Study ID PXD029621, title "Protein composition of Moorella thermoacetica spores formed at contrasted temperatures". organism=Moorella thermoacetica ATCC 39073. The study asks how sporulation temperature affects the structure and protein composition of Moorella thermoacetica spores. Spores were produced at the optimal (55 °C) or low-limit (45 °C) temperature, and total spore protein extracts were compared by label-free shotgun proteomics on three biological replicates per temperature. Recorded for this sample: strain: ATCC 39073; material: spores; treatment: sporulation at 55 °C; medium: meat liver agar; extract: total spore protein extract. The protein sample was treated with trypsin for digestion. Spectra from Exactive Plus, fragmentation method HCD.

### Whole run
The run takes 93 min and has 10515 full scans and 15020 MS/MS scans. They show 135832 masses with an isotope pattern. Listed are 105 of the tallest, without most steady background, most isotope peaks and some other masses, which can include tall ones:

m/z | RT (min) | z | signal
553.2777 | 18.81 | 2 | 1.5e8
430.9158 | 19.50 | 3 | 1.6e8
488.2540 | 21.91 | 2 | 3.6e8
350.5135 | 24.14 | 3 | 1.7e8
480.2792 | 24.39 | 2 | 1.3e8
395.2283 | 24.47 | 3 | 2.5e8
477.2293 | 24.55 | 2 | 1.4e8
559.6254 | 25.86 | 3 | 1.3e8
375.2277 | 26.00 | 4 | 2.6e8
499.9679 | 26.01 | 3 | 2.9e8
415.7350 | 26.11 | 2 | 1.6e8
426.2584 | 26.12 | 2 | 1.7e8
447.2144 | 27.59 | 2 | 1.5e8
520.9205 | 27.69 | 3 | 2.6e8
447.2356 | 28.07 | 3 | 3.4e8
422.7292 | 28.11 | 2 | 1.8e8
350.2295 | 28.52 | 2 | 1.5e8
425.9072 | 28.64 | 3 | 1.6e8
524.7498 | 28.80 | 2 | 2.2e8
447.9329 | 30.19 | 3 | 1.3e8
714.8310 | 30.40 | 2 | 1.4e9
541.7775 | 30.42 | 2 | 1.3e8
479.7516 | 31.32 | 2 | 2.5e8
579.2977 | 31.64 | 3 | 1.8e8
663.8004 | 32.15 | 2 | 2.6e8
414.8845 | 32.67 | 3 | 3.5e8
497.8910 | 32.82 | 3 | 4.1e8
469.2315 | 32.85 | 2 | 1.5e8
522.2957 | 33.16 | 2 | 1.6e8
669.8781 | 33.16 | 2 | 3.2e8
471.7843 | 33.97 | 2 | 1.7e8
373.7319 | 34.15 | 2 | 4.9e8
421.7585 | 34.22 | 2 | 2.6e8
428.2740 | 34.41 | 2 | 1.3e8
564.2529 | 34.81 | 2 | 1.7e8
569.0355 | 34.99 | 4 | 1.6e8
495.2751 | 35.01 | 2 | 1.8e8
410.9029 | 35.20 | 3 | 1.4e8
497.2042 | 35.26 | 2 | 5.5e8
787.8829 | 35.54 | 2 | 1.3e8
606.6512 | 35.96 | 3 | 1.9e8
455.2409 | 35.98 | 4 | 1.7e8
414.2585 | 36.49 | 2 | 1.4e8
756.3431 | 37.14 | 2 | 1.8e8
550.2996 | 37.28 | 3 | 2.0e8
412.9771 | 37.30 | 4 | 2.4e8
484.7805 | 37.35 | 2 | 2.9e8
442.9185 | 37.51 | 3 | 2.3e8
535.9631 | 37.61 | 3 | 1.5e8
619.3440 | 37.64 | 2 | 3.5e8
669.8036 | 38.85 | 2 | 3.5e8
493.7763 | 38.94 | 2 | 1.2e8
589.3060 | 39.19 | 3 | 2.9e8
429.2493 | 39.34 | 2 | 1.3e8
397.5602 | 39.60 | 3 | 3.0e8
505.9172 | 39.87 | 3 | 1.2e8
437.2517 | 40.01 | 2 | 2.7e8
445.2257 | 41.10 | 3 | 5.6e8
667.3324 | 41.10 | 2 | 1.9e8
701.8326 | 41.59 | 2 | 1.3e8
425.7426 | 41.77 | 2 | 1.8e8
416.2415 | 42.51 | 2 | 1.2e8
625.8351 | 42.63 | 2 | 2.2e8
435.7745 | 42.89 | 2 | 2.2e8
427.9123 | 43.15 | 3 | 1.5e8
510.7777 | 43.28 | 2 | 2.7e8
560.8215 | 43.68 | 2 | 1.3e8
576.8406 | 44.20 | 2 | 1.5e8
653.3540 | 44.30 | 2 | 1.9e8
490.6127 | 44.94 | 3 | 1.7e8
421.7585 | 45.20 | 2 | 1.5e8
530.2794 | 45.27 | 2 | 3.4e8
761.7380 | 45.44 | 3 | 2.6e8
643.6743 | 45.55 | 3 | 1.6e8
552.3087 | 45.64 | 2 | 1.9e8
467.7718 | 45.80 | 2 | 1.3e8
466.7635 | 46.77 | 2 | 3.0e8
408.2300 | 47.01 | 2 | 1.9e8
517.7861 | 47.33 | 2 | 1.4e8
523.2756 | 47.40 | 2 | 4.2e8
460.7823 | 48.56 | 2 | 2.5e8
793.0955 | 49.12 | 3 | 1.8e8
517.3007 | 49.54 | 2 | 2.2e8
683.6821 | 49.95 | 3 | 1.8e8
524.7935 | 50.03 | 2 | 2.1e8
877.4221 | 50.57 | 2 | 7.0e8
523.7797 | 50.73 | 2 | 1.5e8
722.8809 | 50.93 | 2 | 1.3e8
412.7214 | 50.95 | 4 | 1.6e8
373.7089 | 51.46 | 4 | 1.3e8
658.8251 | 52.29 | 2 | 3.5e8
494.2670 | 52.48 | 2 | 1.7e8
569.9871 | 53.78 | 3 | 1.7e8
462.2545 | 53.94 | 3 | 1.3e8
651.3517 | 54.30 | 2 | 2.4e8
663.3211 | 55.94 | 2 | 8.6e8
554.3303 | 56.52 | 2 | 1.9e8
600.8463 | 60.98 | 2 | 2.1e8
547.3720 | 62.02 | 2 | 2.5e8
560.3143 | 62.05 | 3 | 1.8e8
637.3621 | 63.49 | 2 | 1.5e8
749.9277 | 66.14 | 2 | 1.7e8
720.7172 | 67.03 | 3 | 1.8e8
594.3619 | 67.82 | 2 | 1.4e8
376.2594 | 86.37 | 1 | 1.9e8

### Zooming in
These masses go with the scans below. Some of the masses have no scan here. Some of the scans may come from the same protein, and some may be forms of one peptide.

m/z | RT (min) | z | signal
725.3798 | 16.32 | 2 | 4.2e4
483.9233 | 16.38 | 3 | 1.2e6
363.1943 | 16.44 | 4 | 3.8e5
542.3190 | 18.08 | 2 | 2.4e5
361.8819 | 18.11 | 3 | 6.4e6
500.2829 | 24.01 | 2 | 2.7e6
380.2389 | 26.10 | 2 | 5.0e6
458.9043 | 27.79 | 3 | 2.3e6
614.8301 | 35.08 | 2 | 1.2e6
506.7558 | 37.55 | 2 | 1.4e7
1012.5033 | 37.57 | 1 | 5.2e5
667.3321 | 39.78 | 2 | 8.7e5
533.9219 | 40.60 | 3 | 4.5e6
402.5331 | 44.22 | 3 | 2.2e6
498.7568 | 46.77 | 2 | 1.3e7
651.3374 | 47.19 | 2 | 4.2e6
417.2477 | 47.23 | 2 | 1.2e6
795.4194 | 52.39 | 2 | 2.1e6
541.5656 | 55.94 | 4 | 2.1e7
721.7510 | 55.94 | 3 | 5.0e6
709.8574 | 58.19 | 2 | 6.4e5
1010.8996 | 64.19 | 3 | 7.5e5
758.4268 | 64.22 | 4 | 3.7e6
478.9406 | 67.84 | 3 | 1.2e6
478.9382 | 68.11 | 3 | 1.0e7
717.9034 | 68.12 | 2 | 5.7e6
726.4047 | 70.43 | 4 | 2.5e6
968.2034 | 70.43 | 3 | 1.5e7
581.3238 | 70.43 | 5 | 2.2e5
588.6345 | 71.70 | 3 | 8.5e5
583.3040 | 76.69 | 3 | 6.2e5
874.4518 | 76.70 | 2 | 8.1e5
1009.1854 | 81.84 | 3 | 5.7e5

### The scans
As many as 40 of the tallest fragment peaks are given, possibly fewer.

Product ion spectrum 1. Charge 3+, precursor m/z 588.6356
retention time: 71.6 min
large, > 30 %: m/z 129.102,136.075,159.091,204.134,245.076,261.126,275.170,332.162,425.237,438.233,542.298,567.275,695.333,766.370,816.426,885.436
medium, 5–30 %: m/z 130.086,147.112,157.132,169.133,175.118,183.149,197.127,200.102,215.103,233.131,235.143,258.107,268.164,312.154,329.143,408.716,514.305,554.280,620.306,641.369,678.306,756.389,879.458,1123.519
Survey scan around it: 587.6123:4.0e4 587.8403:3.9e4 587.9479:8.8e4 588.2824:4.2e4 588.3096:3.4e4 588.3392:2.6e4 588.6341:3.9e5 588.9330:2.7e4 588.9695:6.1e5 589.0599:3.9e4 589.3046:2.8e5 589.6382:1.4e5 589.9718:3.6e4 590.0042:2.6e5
Sequence: M[Oxidation]IAPIVDELAQEYAGK
Certainty: 0.99
Peak assignments:
mz,ion
129.102,y(1)-H2O
130.086,y(1)-NH3
136.075,imm. Y
147.112,y(1)
197.127,b(2)-CH4SO
200.102,internal AQ
204.134,y(2)
215.103,internal VD
233.131,a(2)
245.076,internal DE
258.107,internal QE
261.126,b(2)
268.164,b(3)-CH4SO
275.170,y(3)
329.143,internal AQE
332.162,b(3)
425.237,internal PIVD
438.233,y(4)
514.305,a(5)
542.298,b(5)
554.280,internal PIVDE
567.275,y(5)
641.369,b(6)
678.306,y(6)-NH3
695.333,y(6)
756.389,b(7)
766.370,y(7)
879.458,y(8)
885.436,b(8)
1123.519,y(10)

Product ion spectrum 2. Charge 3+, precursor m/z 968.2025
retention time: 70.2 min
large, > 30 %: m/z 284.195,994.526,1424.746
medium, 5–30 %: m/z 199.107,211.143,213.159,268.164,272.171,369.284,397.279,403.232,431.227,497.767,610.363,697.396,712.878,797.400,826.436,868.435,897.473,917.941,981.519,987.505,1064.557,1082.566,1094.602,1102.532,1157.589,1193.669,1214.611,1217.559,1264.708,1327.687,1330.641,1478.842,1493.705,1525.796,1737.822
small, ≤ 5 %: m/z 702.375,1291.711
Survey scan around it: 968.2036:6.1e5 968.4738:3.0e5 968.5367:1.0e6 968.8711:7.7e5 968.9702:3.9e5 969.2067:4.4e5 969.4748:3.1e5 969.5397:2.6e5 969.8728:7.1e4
Sequence: VLAIPDDKEIVAITPLGYPAESPVAAPR
Certainty: 0.99
Peak assignments:
mz,ion
199.107,internal TP
211.143,internal IP
213.159,b(2)
268.164,internal PLG
272.171,y(2)
284.195,b(3)
369.284,a(4)
397.279,b(4)
431.227,internal PLGY
497.767,y(10)++
610.363,y(6)
697.396,y(7)
712.878,y(14)++
826.436,y(8)
897.473,y(9)
981.519,b(9)
994.526,y(10)
1094.602,b(10)
1157.589,y(11)
1193.669,b(11)
1214.611,y(12)
1264.708,b(12)
1327.687,y(13)
1424.746,y(14)
1478.842,b(14)
1525.796,y(15)

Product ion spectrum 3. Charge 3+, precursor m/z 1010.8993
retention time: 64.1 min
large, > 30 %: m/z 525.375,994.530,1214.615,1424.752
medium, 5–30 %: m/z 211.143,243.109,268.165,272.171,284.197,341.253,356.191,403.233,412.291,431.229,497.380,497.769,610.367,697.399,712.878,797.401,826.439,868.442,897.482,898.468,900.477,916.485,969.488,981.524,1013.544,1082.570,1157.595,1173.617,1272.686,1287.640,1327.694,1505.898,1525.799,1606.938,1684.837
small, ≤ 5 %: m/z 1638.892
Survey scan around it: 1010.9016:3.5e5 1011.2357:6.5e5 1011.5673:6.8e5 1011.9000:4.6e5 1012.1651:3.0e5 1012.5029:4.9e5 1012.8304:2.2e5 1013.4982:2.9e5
Against scan 2, this peptide measures about 128.09 Da heavier. Shared peaks include that scan's y(10), y(10)++, y(11), y(12), y(13), y(14), y(14)++ and y(15). Shifted by that mass: that scan's b(2) to 341.253 (b(3) here), b(3) to 412.291 (b(4) here), b(4) to 525.375 (b(5) here), b(14) to 1606.938 (b(15) here).
Sequence: KVLAIPDDKEIVAITPLGYPAESPVAAPR
Certainty: 0.98
Peak assignments:
mz,ion
211.143,b(2)-NH3
268.165,internal PLG
272.171,y(2)
284.197,internal VLA
341.253,b(3)
412.291,b(4)
431.229,internal PLGY
497.380,a(5)
497.769,y(10)++
525.375,b(5)
610.367,y(6)
697.399,y(7)
712.878,y(14)++
826.439,y(8)
897.482,y(9)
994.530,y(10)
1157.595,y(11)
1214.615,y(12)
1327.694,y(13)
1424.752,y(14)
1505.898,b(14)
1525.799,y(15)
1606.938,b(15)
1638.892,y(16)

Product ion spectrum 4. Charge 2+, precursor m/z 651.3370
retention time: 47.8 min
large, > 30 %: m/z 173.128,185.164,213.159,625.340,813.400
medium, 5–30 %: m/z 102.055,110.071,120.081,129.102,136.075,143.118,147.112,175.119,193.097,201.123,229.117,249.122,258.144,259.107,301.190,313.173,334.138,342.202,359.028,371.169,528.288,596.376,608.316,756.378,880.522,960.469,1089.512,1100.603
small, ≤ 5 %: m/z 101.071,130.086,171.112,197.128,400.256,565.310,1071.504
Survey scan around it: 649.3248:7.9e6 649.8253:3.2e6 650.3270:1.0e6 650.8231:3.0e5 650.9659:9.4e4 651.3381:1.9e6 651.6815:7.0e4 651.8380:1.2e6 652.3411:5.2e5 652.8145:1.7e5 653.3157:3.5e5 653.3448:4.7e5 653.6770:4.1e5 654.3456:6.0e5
Sequence: IVEFGMPPAGQR
Certainty: 0.99
Peak assignments:
mz,ion
101.071,imm. Q
102.055,imm. E
120.081,imm. F
175.119,y(1)
185.164,a(2)
201.123,internal VE-CO
213.159,b(2)
229.117,internal VE
313.173,y(6)++
334.138,internal EFG
342.202,b(3)
528.288,y(5)
608.316,y(6)-NH3
625.340,y(6)
756.378,y(7)
813.400,y(8)
960.469,y(9)
1071.504,y(10)-H2O
1089.512,y(10)

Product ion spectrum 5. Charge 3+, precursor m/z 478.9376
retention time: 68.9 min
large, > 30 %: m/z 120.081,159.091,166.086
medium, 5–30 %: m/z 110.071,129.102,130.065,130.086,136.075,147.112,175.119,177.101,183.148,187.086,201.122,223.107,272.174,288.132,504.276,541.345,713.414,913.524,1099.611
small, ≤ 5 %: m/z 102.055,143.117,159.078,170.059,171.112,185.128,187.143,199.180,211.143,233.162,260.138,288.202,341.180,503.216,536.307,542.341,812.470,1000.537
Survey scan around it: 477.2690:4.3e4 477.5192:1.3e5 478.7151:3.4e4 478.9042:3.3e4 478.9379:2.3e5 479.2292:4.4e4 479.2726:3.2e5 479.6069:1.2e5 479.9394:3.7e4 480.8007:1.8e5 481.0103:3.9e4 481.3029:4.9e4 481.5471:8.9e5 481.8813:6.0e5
Sequence: KKLDEVVTWIGF
Certainty: 0.99
Peak assignments:
mz,ion
102.055,imm. E
120.081,imm. F
129.102,b(2)++
143.117,internal IG-CO
159.091,imm. W
166.086,y(1)
171.112,internal IG
201.122,internal VT
223.107,y(2)
260.138,internal TW-CO
288.132,internal TW
713.414,b(6)
913.524,b(8)
1099.611,b(9)

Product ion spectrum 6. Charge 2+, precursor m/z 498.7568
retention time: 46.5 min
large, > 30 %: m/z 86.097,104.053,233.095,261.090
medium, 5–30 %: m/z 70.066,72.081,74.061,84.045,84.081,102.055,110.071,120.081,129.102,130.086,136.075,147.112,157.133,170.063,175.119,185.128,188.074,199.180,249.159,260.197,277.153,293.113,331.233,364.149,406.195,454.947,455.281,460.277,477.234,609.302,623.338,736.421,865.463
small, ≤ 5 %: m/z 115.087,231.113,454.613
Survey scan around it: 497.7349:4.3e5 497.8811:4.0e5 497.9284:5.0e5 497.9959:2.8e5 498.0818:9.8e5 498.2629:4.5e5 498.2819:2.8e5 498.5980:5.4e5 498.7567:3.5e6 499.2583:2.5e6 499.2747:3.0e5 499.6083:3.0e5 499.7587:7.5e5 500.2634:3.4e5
Sequence: MELYEAIK
Certainty: 0.99
Peak assignments:
mz,ion
84.045,imm. E-H2O
84.081,imm. K-NH3
86.097,imm. L/I
102.055,imm. E
104.053,imm. M
129.102,y(1)-H2O
130.086,y(1)-NH3
136.075,imm. Y
147.112,y(1)
157.133,internal AI-CO
185.128,internal AI
233.095,a(2)
249.159,internal LY-CO
260.197,y(2)
261.090,b(2)
277.153,internal LY
293.113,internal YE
331.233,y(3)
364.149,internal YEA
406.195,internal ELY
460.277,y(4)
477.234,internal LYEA
623.338,y(5)
736.421,y(6)
865.463,y(7)

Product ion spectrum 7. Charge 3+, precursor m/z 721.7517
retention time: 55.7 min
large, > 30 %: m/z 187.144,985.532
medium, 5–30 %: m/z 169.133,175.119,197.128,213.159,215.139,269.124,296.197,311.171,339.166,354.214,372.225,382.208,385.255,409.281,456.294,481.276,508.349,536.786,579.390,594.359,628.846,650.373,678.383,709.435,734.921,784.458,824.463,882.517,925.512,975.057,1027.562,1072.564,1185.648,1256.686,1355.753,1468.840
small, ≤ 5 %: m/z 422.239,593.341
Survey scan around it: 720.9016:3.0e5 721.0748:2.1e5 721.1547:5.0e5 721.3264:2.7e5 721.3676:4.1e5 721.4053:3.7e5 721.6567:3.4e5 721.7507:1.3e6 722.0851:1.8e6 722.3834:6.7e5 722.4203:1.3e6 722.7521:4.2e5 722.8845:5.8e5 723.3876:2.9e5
Sequence: TLGGAPVVIVALSPTHGHPALR
Certainty: 0.99
Peak assignments:
mz,ion
175.119,y(1)
187.144,a(2)
197.128,b(2)-H2O
213.159,internal VI
215.139,b(2)
296.197,internal PVV
311.171,b(4)-H2O
382.208,b(5)-H2O
409.281,internal PVVI
456.294,y(4)
508.349,internal PVVIV
536.786,y(10)++
579.390,internal PVVIVA
628.846,y(12)++
650.373,y(6)
678.383,y(13)++
734.921,y(14)++
784.458,y(15)++
882.517,y(17)++
975.057,y(20)++
985.532,y(9)
1072.564,y(10)
1185.648,y(11)
1256.686,y(12)
1355.753,y(13)
1468.840,y(14)

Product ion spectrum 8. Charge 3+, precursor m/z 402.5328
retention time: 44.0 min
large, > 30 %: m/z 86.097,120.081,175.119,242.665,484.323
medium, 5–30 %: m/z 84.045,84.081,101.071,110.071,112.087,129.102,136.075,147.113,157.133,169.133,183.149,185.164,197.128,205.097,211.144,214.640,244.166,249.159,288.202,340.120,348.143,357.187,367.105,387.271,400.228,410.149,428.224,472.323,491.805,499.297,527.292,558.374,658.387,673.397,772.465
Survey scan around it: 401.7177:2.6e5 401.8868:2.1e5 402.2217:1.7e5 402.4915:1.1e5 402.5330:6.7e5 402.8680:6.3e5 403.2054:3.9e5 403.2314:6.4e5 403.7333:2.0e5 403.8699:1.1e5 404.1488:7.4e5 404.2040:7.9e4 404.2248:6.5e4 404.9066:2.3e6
Sequence: no peptide assigned

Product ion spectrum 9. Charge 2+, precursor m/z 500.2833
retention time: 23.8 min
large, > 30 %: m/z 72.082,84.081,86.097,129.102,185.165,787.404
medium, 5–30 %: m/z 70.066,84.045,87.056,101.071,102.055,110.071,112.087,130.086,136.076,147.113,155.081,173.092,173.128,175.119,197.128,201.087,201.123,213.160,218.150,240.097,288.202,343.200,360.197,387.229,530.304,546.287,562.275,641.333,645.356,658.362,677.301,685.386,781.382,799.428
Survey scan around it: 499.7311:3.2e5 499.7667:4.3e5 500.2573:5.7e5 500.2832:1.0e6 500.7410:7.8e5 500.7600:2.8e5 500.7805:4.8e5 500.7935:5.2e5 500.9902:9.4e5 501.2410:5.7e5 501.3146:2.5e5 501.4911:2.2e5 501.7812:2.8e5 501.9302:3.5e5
Sequence: VLEQGIANR
Certainty: 0.99
Peak assignments:
mz,ion
72.082,imm. V
84.045,imm. E-H2O
86.097,imm. L/I
87.056,imm. N
101.071,imm. Q
102.055,imm. E
112.087,imm. R-NH3
175.119,y(1)
185.165,a(2)
213.160,b(2)
360.197,y(3)
530.304,y(5)
641.333,y(6)-NH3
658.362,y(6)
787.404,y(7)

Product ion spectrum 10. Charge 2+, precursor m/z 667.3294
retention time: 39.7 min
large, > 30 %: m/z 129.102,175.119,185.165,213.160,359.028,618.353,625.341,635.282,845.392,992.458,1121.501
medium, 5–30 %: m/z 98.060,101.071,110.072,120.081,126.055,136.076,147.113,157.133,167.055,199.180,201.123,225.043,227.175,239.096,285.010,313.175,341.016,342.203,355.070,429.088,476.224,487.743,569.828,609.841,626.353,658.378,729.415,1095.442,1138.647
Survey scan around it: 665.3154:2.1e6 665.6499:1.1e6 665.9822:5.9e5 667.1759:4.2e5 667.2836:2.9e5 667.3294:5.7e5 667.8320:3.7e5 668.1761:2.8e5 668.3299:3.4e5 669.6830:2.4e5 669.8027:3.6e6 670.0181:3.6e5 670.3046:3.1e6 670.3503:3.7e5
Sequence: IVEFGM[Dioxidation]PPAGQR
Certainty: 0.40
Peak assignments:
mz,ion
101.071,imm. Q
120.081,imm. F
175.119,y(1)
185.165,a(2)
213.160,b(2)
313.175,y(6)++
342.203,b(3)
625.341,y(6)
845.392,y(8)
992.458,y(9)
1121.501,y(10)

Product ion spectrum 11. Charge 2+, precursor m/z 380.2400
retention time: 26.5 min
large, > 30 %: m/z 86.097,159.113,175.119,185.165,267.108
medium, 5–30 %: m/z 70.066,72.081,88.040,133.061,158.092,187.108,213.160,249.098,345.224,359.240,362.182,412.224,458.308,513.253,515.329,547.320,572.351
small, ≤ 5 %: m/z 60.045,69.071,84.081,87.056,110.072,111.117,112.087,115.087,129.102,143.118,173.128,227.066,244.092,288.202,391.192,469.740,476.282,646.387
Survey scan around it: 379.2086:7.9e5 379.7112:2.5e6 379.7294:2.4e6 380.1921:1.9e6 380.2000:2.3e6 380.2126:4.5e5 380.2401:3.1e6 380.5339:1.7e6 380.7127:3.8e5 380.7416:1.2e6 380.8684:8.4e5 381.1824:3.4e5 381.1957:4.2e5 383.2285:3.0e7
Sequence: LVATSLR
Certainty: 0.99
Peak assignments:
mz,ion
60.045,imm. S
72.081,imm. V
86.097,imm. L/I
112.087,imm. R-NH3
158.092,y(1)-NH3
175.119,y(1)
185.165,a(2)
213.160,b(2)
288.202,y(2)
476.282,y(4)
547.320,y(5)
646.387,y(6)

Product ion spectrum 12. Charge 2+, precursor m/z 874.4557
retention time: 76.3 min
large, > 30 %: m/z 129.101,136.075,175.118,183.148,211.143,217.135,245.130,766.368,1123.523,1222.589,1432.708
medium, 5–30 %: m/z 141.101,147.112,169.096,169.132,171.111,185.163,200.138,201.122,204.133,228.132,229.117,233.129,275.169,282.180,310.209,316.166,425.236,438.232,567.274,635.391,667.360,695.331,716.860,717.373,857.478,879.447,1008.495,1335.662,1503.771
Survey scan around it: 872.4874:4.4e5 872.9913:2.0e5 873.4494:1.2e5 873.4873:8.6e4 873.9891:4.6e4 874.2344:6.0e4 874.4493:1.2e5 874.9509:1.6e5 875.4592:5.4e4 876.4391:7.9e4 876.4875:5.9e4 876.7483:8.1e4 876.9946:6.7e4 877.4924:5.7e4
Against scan 1, the neutral mass is about 15.99 Da lighter. The peaks in common include that scan's y(2), y(3), y(4), y(5), y(6), y(7), y(8) and y(10). Moved by the same mass: that scan's b(2) to 245.130, b(3) to 316.166.
Sequence: MIAPIVDELAQEYAGK
Certainty: 0.90
Peak assignments:
mz,ion
129.101,y(1)-H2O
136.075,imm. Y
141.101,internal AP-CO
147.112,y(1)
169.096,internal AP
183.148,internal PI-CO
204.133,y(2)
211.143,internal PI
217.135,a(2)
245.130,b(2)
275.169,y(3)
282.180,internal IAP
310.209,internal PIV
316.166,b(3)
425.236,internal PIVD
438.232,y(4)
567.274,y(5)
667.360,internal PIVDEL
695.331,y(6)
716.860,y(13)++
766.368,y(7)
879.447,y(8)
1008.495,y(9)
1123.523,y(10)
1222.589,y(11)
1335.662,y(12)
1432.708,y(13)
1503.771,y(14)

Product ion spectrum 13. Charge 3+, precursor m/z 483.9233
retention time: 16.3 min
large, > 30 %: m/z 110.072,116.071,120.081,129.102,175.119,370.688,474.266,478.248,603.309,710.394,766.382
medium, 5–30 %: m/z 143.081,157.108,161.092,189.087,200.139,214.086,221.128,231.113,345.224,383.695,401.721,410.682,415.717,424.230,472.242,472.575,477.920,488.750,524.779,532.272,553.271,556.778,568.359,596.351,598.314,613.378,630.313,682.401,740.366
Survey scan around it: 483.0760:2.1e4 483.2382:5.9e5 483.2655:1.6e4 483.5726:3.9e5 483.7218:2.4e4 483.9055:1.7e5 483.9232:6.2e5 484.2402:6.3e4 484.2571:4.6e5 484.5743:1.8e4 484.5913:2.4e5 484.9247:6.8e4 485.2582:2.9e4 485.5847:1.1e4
Sequence: RPAASLNHEEVAR
Certainty: 0.99
Peak assignments:
mz,ion
110.072,imm. H
143.081,internal AA
157.108,y(1)-H2O
175.119,y(1)
345.224,y(3)
370.688,y(6)++
415.717,b(8)-NH3++
424.230,b(8)++
474.266,y(4)
477.920,prec-H2O+++
478.248,prec-NH3+++
488.750,b(9)++
553.271,b(10)++
568.359,a(6)
596.351,b(6)
603.309,y(5)
682.401,a(7)
710.394,b(7)
740.366,y(6)

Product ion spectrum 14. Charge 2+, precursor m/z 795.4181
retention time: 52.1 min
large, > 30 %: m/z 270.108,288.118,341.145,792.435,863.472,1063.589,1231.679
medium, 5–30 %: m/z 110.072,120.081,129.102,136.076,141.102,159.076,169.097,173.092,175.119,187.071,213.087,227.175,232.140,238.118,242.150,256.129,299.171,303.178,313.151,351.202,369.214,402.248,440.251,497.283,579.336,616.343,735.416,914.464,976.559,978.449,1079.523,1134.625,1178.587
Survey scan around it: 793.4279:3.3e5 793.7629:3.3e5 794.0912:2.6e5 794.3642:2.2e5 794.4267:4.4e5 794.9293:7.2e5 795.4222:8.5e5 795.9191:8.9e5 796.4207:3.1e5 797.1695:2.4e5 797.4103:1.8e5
Sequence: GETAPASLAGGYLVAGR
Certainty: 0.99
Peak assignments:
mz,ion
136.076,imm. Y
141.102,internal AP-CO
159.076,a(2)
169.097,internal AP
173.092,internal TA
175.119,y(1)
187.071,b(2)
232.140,y(2)
238.118,internal PAS-H2O
242.150,internal LAG
256.129,internal PAS
270.108,b(3)-H2O
288.118,b(3)
299.171,internal LAGG
303.178,y(3)
341.145,b(4)-H2O
369.214,internal PASL
402.248,y(4)
440.251,internal PASLA
616.343,y(13)++
735.416,y(7)
792.435,y(8)
863.472,y(9)
976.559,y(10)
1063.589,y(11)
1134.625,y(12)
1231.679,y(13)

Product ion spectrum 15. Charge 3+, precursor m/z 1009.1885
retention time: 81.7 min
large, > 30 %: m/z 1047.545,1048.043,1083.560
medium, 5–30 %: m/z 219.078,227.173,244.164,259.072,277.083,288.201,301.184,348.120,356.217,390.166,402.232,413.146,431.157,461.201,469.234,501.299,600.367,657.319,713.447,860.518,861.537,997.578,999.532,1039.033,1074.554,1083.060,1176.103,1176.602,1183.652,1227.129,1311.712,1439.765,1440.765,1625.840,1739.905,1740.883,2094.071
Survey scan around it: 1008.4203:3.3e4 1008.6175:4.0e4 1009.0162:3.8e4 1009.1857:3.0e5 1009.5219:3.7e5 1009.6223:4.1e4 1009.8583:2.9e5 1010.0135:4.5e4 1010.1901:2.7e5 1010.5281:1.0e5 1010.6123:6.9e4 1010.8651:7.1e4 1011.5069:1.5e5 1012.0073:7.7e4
Sequence: ILEM[Oxidation]ATWAPSGLNWQQWHFLVVTGPK
Certainty: 0.99
Peak assignments:
mz,ion
219.078,internal M[Oxidation]A
227.173,b(2)
244.164,y(2)
259.072,internal EM[Oxidation]-H2O
277.083,internal EM[Oxidation]
301.184,y(3)
348.120,internal EM[Oxidation]A
356.217,b(3)
390.166,internal LEM[Oxidation]
402.232,y(4)
461.201,internal LEM[Oxidation]A
469.234,internal PSGLN
501.299,y(5)
600.367,y(6)
657.319,b(6)-H2O
713.447,y(7)
860.518,y(8)
997.578,y(9)
1039.033,y(18)-NH3++
1047.545,y(18)++
1048.043,y(18)++ isotope
1074.554,y(19)-NH3++
1083.060,y(19)++
1083.560,y(19)++ isotope
1176.103,y(20)++
1176.602,y(20)++ isotope
1183.652,y(10)
1311.712,y(11)
1439.765,y(12)
1440.765,y(12) isotope
1625.840,y(13)
2094.071,y(18)

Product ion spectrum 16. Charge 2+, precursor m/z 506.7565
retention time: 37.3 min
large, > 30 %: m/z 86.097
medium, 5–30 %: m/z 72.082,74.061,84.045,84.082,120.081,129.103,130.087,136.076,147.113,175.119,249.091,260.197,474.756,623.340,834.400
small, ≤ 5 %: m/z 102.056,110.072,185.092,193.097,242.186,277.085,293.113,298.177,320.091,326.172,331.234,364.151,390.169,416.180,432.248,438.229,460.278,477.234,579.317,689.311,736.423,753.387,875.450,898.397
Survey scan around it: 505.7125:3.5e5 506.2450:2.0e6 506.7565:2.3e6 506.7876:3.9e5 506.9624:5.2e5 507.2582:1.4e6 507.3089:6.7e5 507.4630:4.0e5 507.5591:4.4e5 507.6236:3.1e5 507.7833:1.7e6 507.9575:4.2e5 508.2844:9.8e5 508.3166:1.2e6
Relative to scan 6, this peptide measures about 16.00 Da heavier. Shared peaks include scan 6's y(1), y(2), y(3), y(4), y(5) and y(6). Moved by the same mass: scan 6's b(2) to 277.085.
Sequence: M[Oxidation]ELYEAIK
Certainty: 0.99
Peak assignments:
mz,ion
84.045,imm. E-H2O
84.082,imm. K-NH3
86.097,imm. L/I
102.056,imm. E
129.103,y(1)-H2O
130.087,y(1)-NH3
136.076,imm. Y
147.113,y(1)
242.186,y(2)-H2O
249.091,a(2)
260.197,y(2)
277.085,b(2)
293.113,internal YE
326.172,b(3)-CH4SO
331.234,y(3)
364.151,internal YEA
390.169,b(3)
460.278,y(4)
474.756,prec-CH4SO++
477.234,internal LYEA
623.340,y(5)
689.311,b(6)-CH4SO
736.423,y(6)

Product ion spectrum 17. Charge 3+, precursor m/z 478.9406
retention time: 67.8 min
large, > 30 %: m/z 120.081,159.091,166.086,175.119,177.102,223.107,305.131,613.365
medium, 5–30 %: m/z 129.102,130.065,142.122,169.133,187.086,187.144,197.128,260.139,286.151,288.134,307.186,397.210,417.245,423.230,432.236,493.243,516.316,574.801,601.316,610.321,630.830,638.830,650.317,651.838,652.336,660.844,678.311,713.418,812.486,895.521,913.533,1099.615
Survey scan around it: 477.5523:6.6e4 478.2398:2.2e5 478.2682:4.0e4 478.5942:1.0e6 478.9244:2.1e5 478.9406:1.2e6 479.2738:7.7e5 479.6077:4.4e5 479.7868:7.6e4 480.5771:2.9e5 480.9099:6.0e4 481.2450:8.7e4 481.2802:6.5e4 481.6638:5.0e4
Same precursor as scan 5. The peaks in common include scan 5's b(2)++, b(6), b(8), b(9), y(1) and y(2).
Sequence: KKLDEVVTWIGF
Certainty: 0.90
Peak assignments:
mz,ion
120.081,imm. F
129.102,b(2)++
159.091,imm. W
166.086,y(1)
223.107,y(2)
260.139,internal TW-CO
288.134,internal TW
713.418,b(6)
812.486,b(7)
895.521,b(8)-H2O
913.533,b(8)
1099.615,b(9)

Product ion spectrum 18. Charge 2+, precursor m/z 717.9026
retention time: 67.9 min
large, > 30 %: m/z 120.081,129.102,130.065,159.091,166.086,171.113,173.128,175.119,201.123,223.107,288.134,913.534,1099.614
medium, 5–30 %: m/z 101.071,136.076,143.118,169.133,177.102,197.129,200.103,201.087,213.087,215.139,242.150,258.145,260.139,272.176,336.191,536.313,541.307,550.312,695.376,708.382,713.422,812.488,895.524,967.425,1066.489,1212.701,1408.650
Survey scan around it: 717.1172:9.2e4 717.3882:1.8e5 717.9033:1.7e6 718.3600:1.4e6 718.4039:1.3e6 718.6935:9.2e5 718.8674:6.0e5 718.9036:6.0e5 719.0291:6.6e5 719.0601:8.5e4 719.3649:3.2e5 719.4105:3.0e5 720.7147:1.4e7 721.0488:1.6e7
Same neutral mass as scan 5, in a different charge state. Shared peaks include scan 5's b(6), b(8), b(9), y(1) and y(2).
Sequence: KKLDEVVTWIGF
Certainty: 0.99
Peak assignments:
mz,ion
120.081,imm. F
143.118,internal IG-CO
159.091,imm. W
166.086,y(1)
171.113,internal IG
173.128,internal VT-CO
201.123,internal VT
223.107,y(2)
260.139,internal TW-CO
288.134,internal TW
336.191,y(3)
541.307,b(9)-H2O++
550.312,b(9)++
713.422,b(6)
812.488,b(7)
895.524,b(8)-H2O
913.534,b(8)
1099.614,b(9)
1212.701,b(10)

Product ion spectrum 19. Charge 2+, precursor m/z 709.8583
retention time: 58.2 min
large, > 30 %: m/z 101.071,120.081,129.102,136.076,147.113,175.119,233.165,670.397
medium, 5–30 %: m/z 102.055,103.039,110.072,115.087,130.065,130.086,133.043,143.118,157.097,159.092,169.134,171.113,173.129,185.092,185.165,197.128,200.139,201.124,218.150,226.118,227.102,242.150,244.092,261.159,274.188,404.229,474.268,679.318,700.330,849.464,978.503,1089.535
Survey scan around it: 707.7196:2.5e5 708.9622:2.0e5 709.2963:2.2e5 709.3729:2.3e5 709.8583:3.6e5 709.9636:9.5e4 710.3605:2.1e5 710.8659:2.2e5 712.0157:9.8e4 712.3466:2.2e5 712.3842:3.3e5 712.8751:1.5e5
Sequence: SPQQEGFLQWAK
Certainty: 0.99
Peak assignments:
mz,ion
101.071,imm. Q
102.055,imm. E
120.081,imm. F
129.102,y(1)-H2O
130.086,y(1)-NH3
147.113,y(1)
157.097,a(2)
159.092,imm. W
185.092,b(2)
200.139,y(2)-H2O
201.124,y(2)-NH3
218.150,y(2)
404.229,y(3)
849.464,y(7)
978.503,y(8)
1089.535,y(9)-NH3

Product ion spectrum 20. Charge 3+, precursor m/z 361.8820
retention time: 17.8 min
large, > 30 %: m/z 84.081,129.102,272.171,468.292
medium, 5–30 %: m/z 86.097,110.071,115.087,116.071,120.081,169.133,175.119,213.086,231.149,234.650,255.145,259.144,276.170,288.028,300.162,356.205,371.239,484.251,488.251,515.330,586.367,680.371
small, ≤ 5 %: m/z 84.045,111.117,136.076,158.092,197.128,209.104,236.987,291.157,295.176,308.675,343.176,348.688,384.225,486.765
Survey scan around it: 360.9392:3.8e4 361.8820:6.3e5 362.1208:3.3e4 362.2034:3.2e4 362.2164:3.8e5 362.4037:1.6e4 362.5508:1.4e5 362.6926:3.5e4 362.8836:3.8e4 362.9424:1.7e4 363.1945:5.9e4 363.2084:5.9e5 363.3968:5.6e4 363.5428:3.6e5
Sequence: KFKPDPVPR
Certainty: 0.99
Peak assignments:
mz,ion
84.081,imm. K-NH3
120.081,imm. F
158.092,y(1)-NH3
169.133,internal PV-CO
175.119,y(1)
197.128,internal PV
213.086,internal PD
234.650,y(4)++
255.145,y(2)-NH3
259.144,b(2)-NH3
272.171,y(2)
276.170,b(2)
300.162,b(5)-NH3++
308.675,b(5)++
348.688,b(6)-NH3++
356.205,prec-NH3+++
371.239,y(3)
468.292,y(4)
488.251,internal FKPD
680.371,y(6)

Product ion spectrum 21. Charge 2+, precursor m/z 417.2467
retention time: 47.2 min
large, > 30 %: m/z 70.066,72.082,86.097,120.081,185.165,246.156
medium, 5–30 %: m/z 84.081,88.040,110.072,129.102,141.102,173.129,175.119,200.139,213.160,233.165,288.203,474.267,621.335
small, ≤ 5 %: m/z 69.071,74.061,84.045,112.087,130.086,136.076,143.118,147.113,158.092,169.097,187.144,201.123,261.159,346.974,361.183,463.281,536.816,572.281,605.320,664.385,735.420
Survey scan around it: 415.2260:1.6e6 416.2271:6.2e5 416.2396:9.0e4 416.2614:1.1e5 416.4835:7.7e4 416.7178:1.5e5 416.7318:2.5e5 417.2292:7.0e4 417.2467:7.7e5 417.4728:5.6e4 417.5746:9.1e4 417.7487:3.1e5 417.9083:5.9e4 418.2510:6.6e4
Sequence: VIFLDAR
Certainty: 0.99
Peak assignments:
mz,ion
72.082,imm. V
86.097,imm. L/I
88.040,imm. D
112.087,imm. R-NH3
120.081,imm. F
158.092,y(1)-NH3
175.119,y(1)
185.165,a(2)
213.160,b(2)
233.165,internal IF-CO
246.156,y(2)
261.159,internal IF
361.183,y(3)
474.267,y(4)
621.335,y(5)

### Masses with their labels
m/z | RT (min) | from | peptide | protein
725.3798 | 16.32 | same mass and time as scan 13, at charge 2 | RPAASLNHEEVAR | mutM
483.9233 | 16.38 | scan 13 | RPAASLNHEEVAR | mutM
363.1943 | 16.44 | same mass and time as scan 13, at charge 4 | RPAASLNHEEVAR | mutM
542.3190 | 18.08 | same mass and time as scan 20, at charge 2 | KFKPDPVPR | Nitroreductase (Q2RHF5)
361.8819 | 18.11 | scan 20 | KFKPDPVPR | Nitroreductase (Q2RHF5)
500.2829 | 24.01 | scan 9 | VLEQGIANR | mutM
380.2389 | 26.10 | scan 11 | LVATSLR | hisZ
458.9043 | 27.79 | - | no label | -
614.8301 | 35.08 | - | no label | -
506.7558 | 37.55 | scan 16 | M[Oxidation]ELYEAIK | Nitroreductase (Q2RHF5)
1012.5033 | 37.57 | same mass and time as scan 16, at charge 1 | M[Oxidation]ELYEAIK | Nitroreductase (Q2RHF5)
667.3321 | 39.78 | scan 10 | IVEFGM[Dioxidation]PPAGQR (only a guess) | Nitroreductase (Q2RHF5), if the peptide is right
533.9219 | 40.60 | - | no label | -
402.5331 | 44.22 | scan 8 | no label | -
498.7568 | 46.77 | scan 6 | MELYEAIK | Nitroreductase (Q2RHF5)
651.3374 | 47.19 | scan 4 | IVEFGMPPAGQR | Nitroreductase (Q2RHF5)
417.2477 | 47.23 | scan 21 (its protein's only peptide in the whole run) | VIFLDAR | panD (rests on one peptide)
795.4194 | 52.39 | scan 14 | GETAPASLAGGYLVAGR | hisZ
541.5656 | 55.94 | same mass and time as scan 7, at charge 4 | TLGGAPVVIVALSPTHGHPALR | Nitroreductase (Q2RHF5)
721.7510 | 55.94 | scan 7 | TLGGAPVVIVALSPTHGHPALR | Nitroreductase (Q2RHF5)
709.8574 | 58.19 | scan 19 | SPQQEGFLQWAK | Nitroreductase (Q2RHF5)
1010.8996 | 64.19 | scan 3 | KVLAIPDDKEIVAITPLGYPAESPVAAPR | Nitroreductase (Q2RHF5)
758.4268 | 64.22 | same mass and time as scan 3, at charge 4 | KVLAIPDDKEIVAITPLGYPAESPVAAPR | Nitroreductase (Q2RHF5)
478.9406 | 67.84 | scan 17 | KKLDEVVTWIGF | Nitroreductase (Q2RHF5)
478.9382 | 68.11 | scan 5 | KKLDEVVTWIGF | Nitroreductase (Q2RHF5)
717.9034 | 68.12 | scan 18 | KKLDEVVTWIGF | Nitroreductase (Q2RHF5)
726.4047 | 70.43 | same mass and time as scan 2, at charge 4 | VLAIPDDKEIVAITPLGYPAESPVAAPR | Nitroreductase (Q2RHF5)
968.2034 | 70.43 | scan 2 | VLAIPDDKEIVAITPLGYPAESPVAAPR | Nitroreductase (Q2RHF5)
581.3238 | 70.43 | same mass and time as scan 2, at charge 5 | VLAIPDDKEIVAITPLGYPAESPVAAPR | Nitroreductase (Q2RHF5)
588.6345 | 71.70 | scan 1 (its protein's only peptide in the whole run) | M[Oxidation]IAPIVDELAQEYAGK | Thioredoxin (Q2RHW4) (rests on one peptide)
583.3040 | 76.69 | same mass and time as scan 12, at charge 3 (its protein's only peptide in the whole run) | MIAPIVDELAQEYAGK | Thioredoxin (Q2RHW4) (rests on one peptide)
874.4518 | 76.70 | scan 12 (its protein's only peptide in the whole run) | MIAPIVDELAQEYAGK | Thioredoxin (Q2RHW4) (rests on one peptide)
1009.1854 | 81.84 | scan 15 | ILEM[Oxidation]ATWAPSGLNWQQWHFLVVTGPK | Nitroreductase (Q2RHF5)

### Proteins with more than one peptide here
- Scans 2, 3, 4, 5, 6, 7, 15, 16, 17, 18, 19 and 20: 9 peptides of Nitroreductase (Moth_1834, Q2RHF5). These scans cover residues 1-8, 15-23, 29-54, 65-110 and 150-190 of its 190 residues. Scan 10 may belong here too.
- Scans 9 and 13: 2 peptides of Formamidopyrimidine-DNA glycosylase (mutM, Q2RHE9). These scans cover residues 190-202 and 210-218 of its 274 residues.
- Scans 11 and 14: 2 peptides of ATP phosphoribosyltransferase regulatory subunit (hisZ, Q2RGV6). These scans cover residues 90-96 and 326-342 of its 389 residues.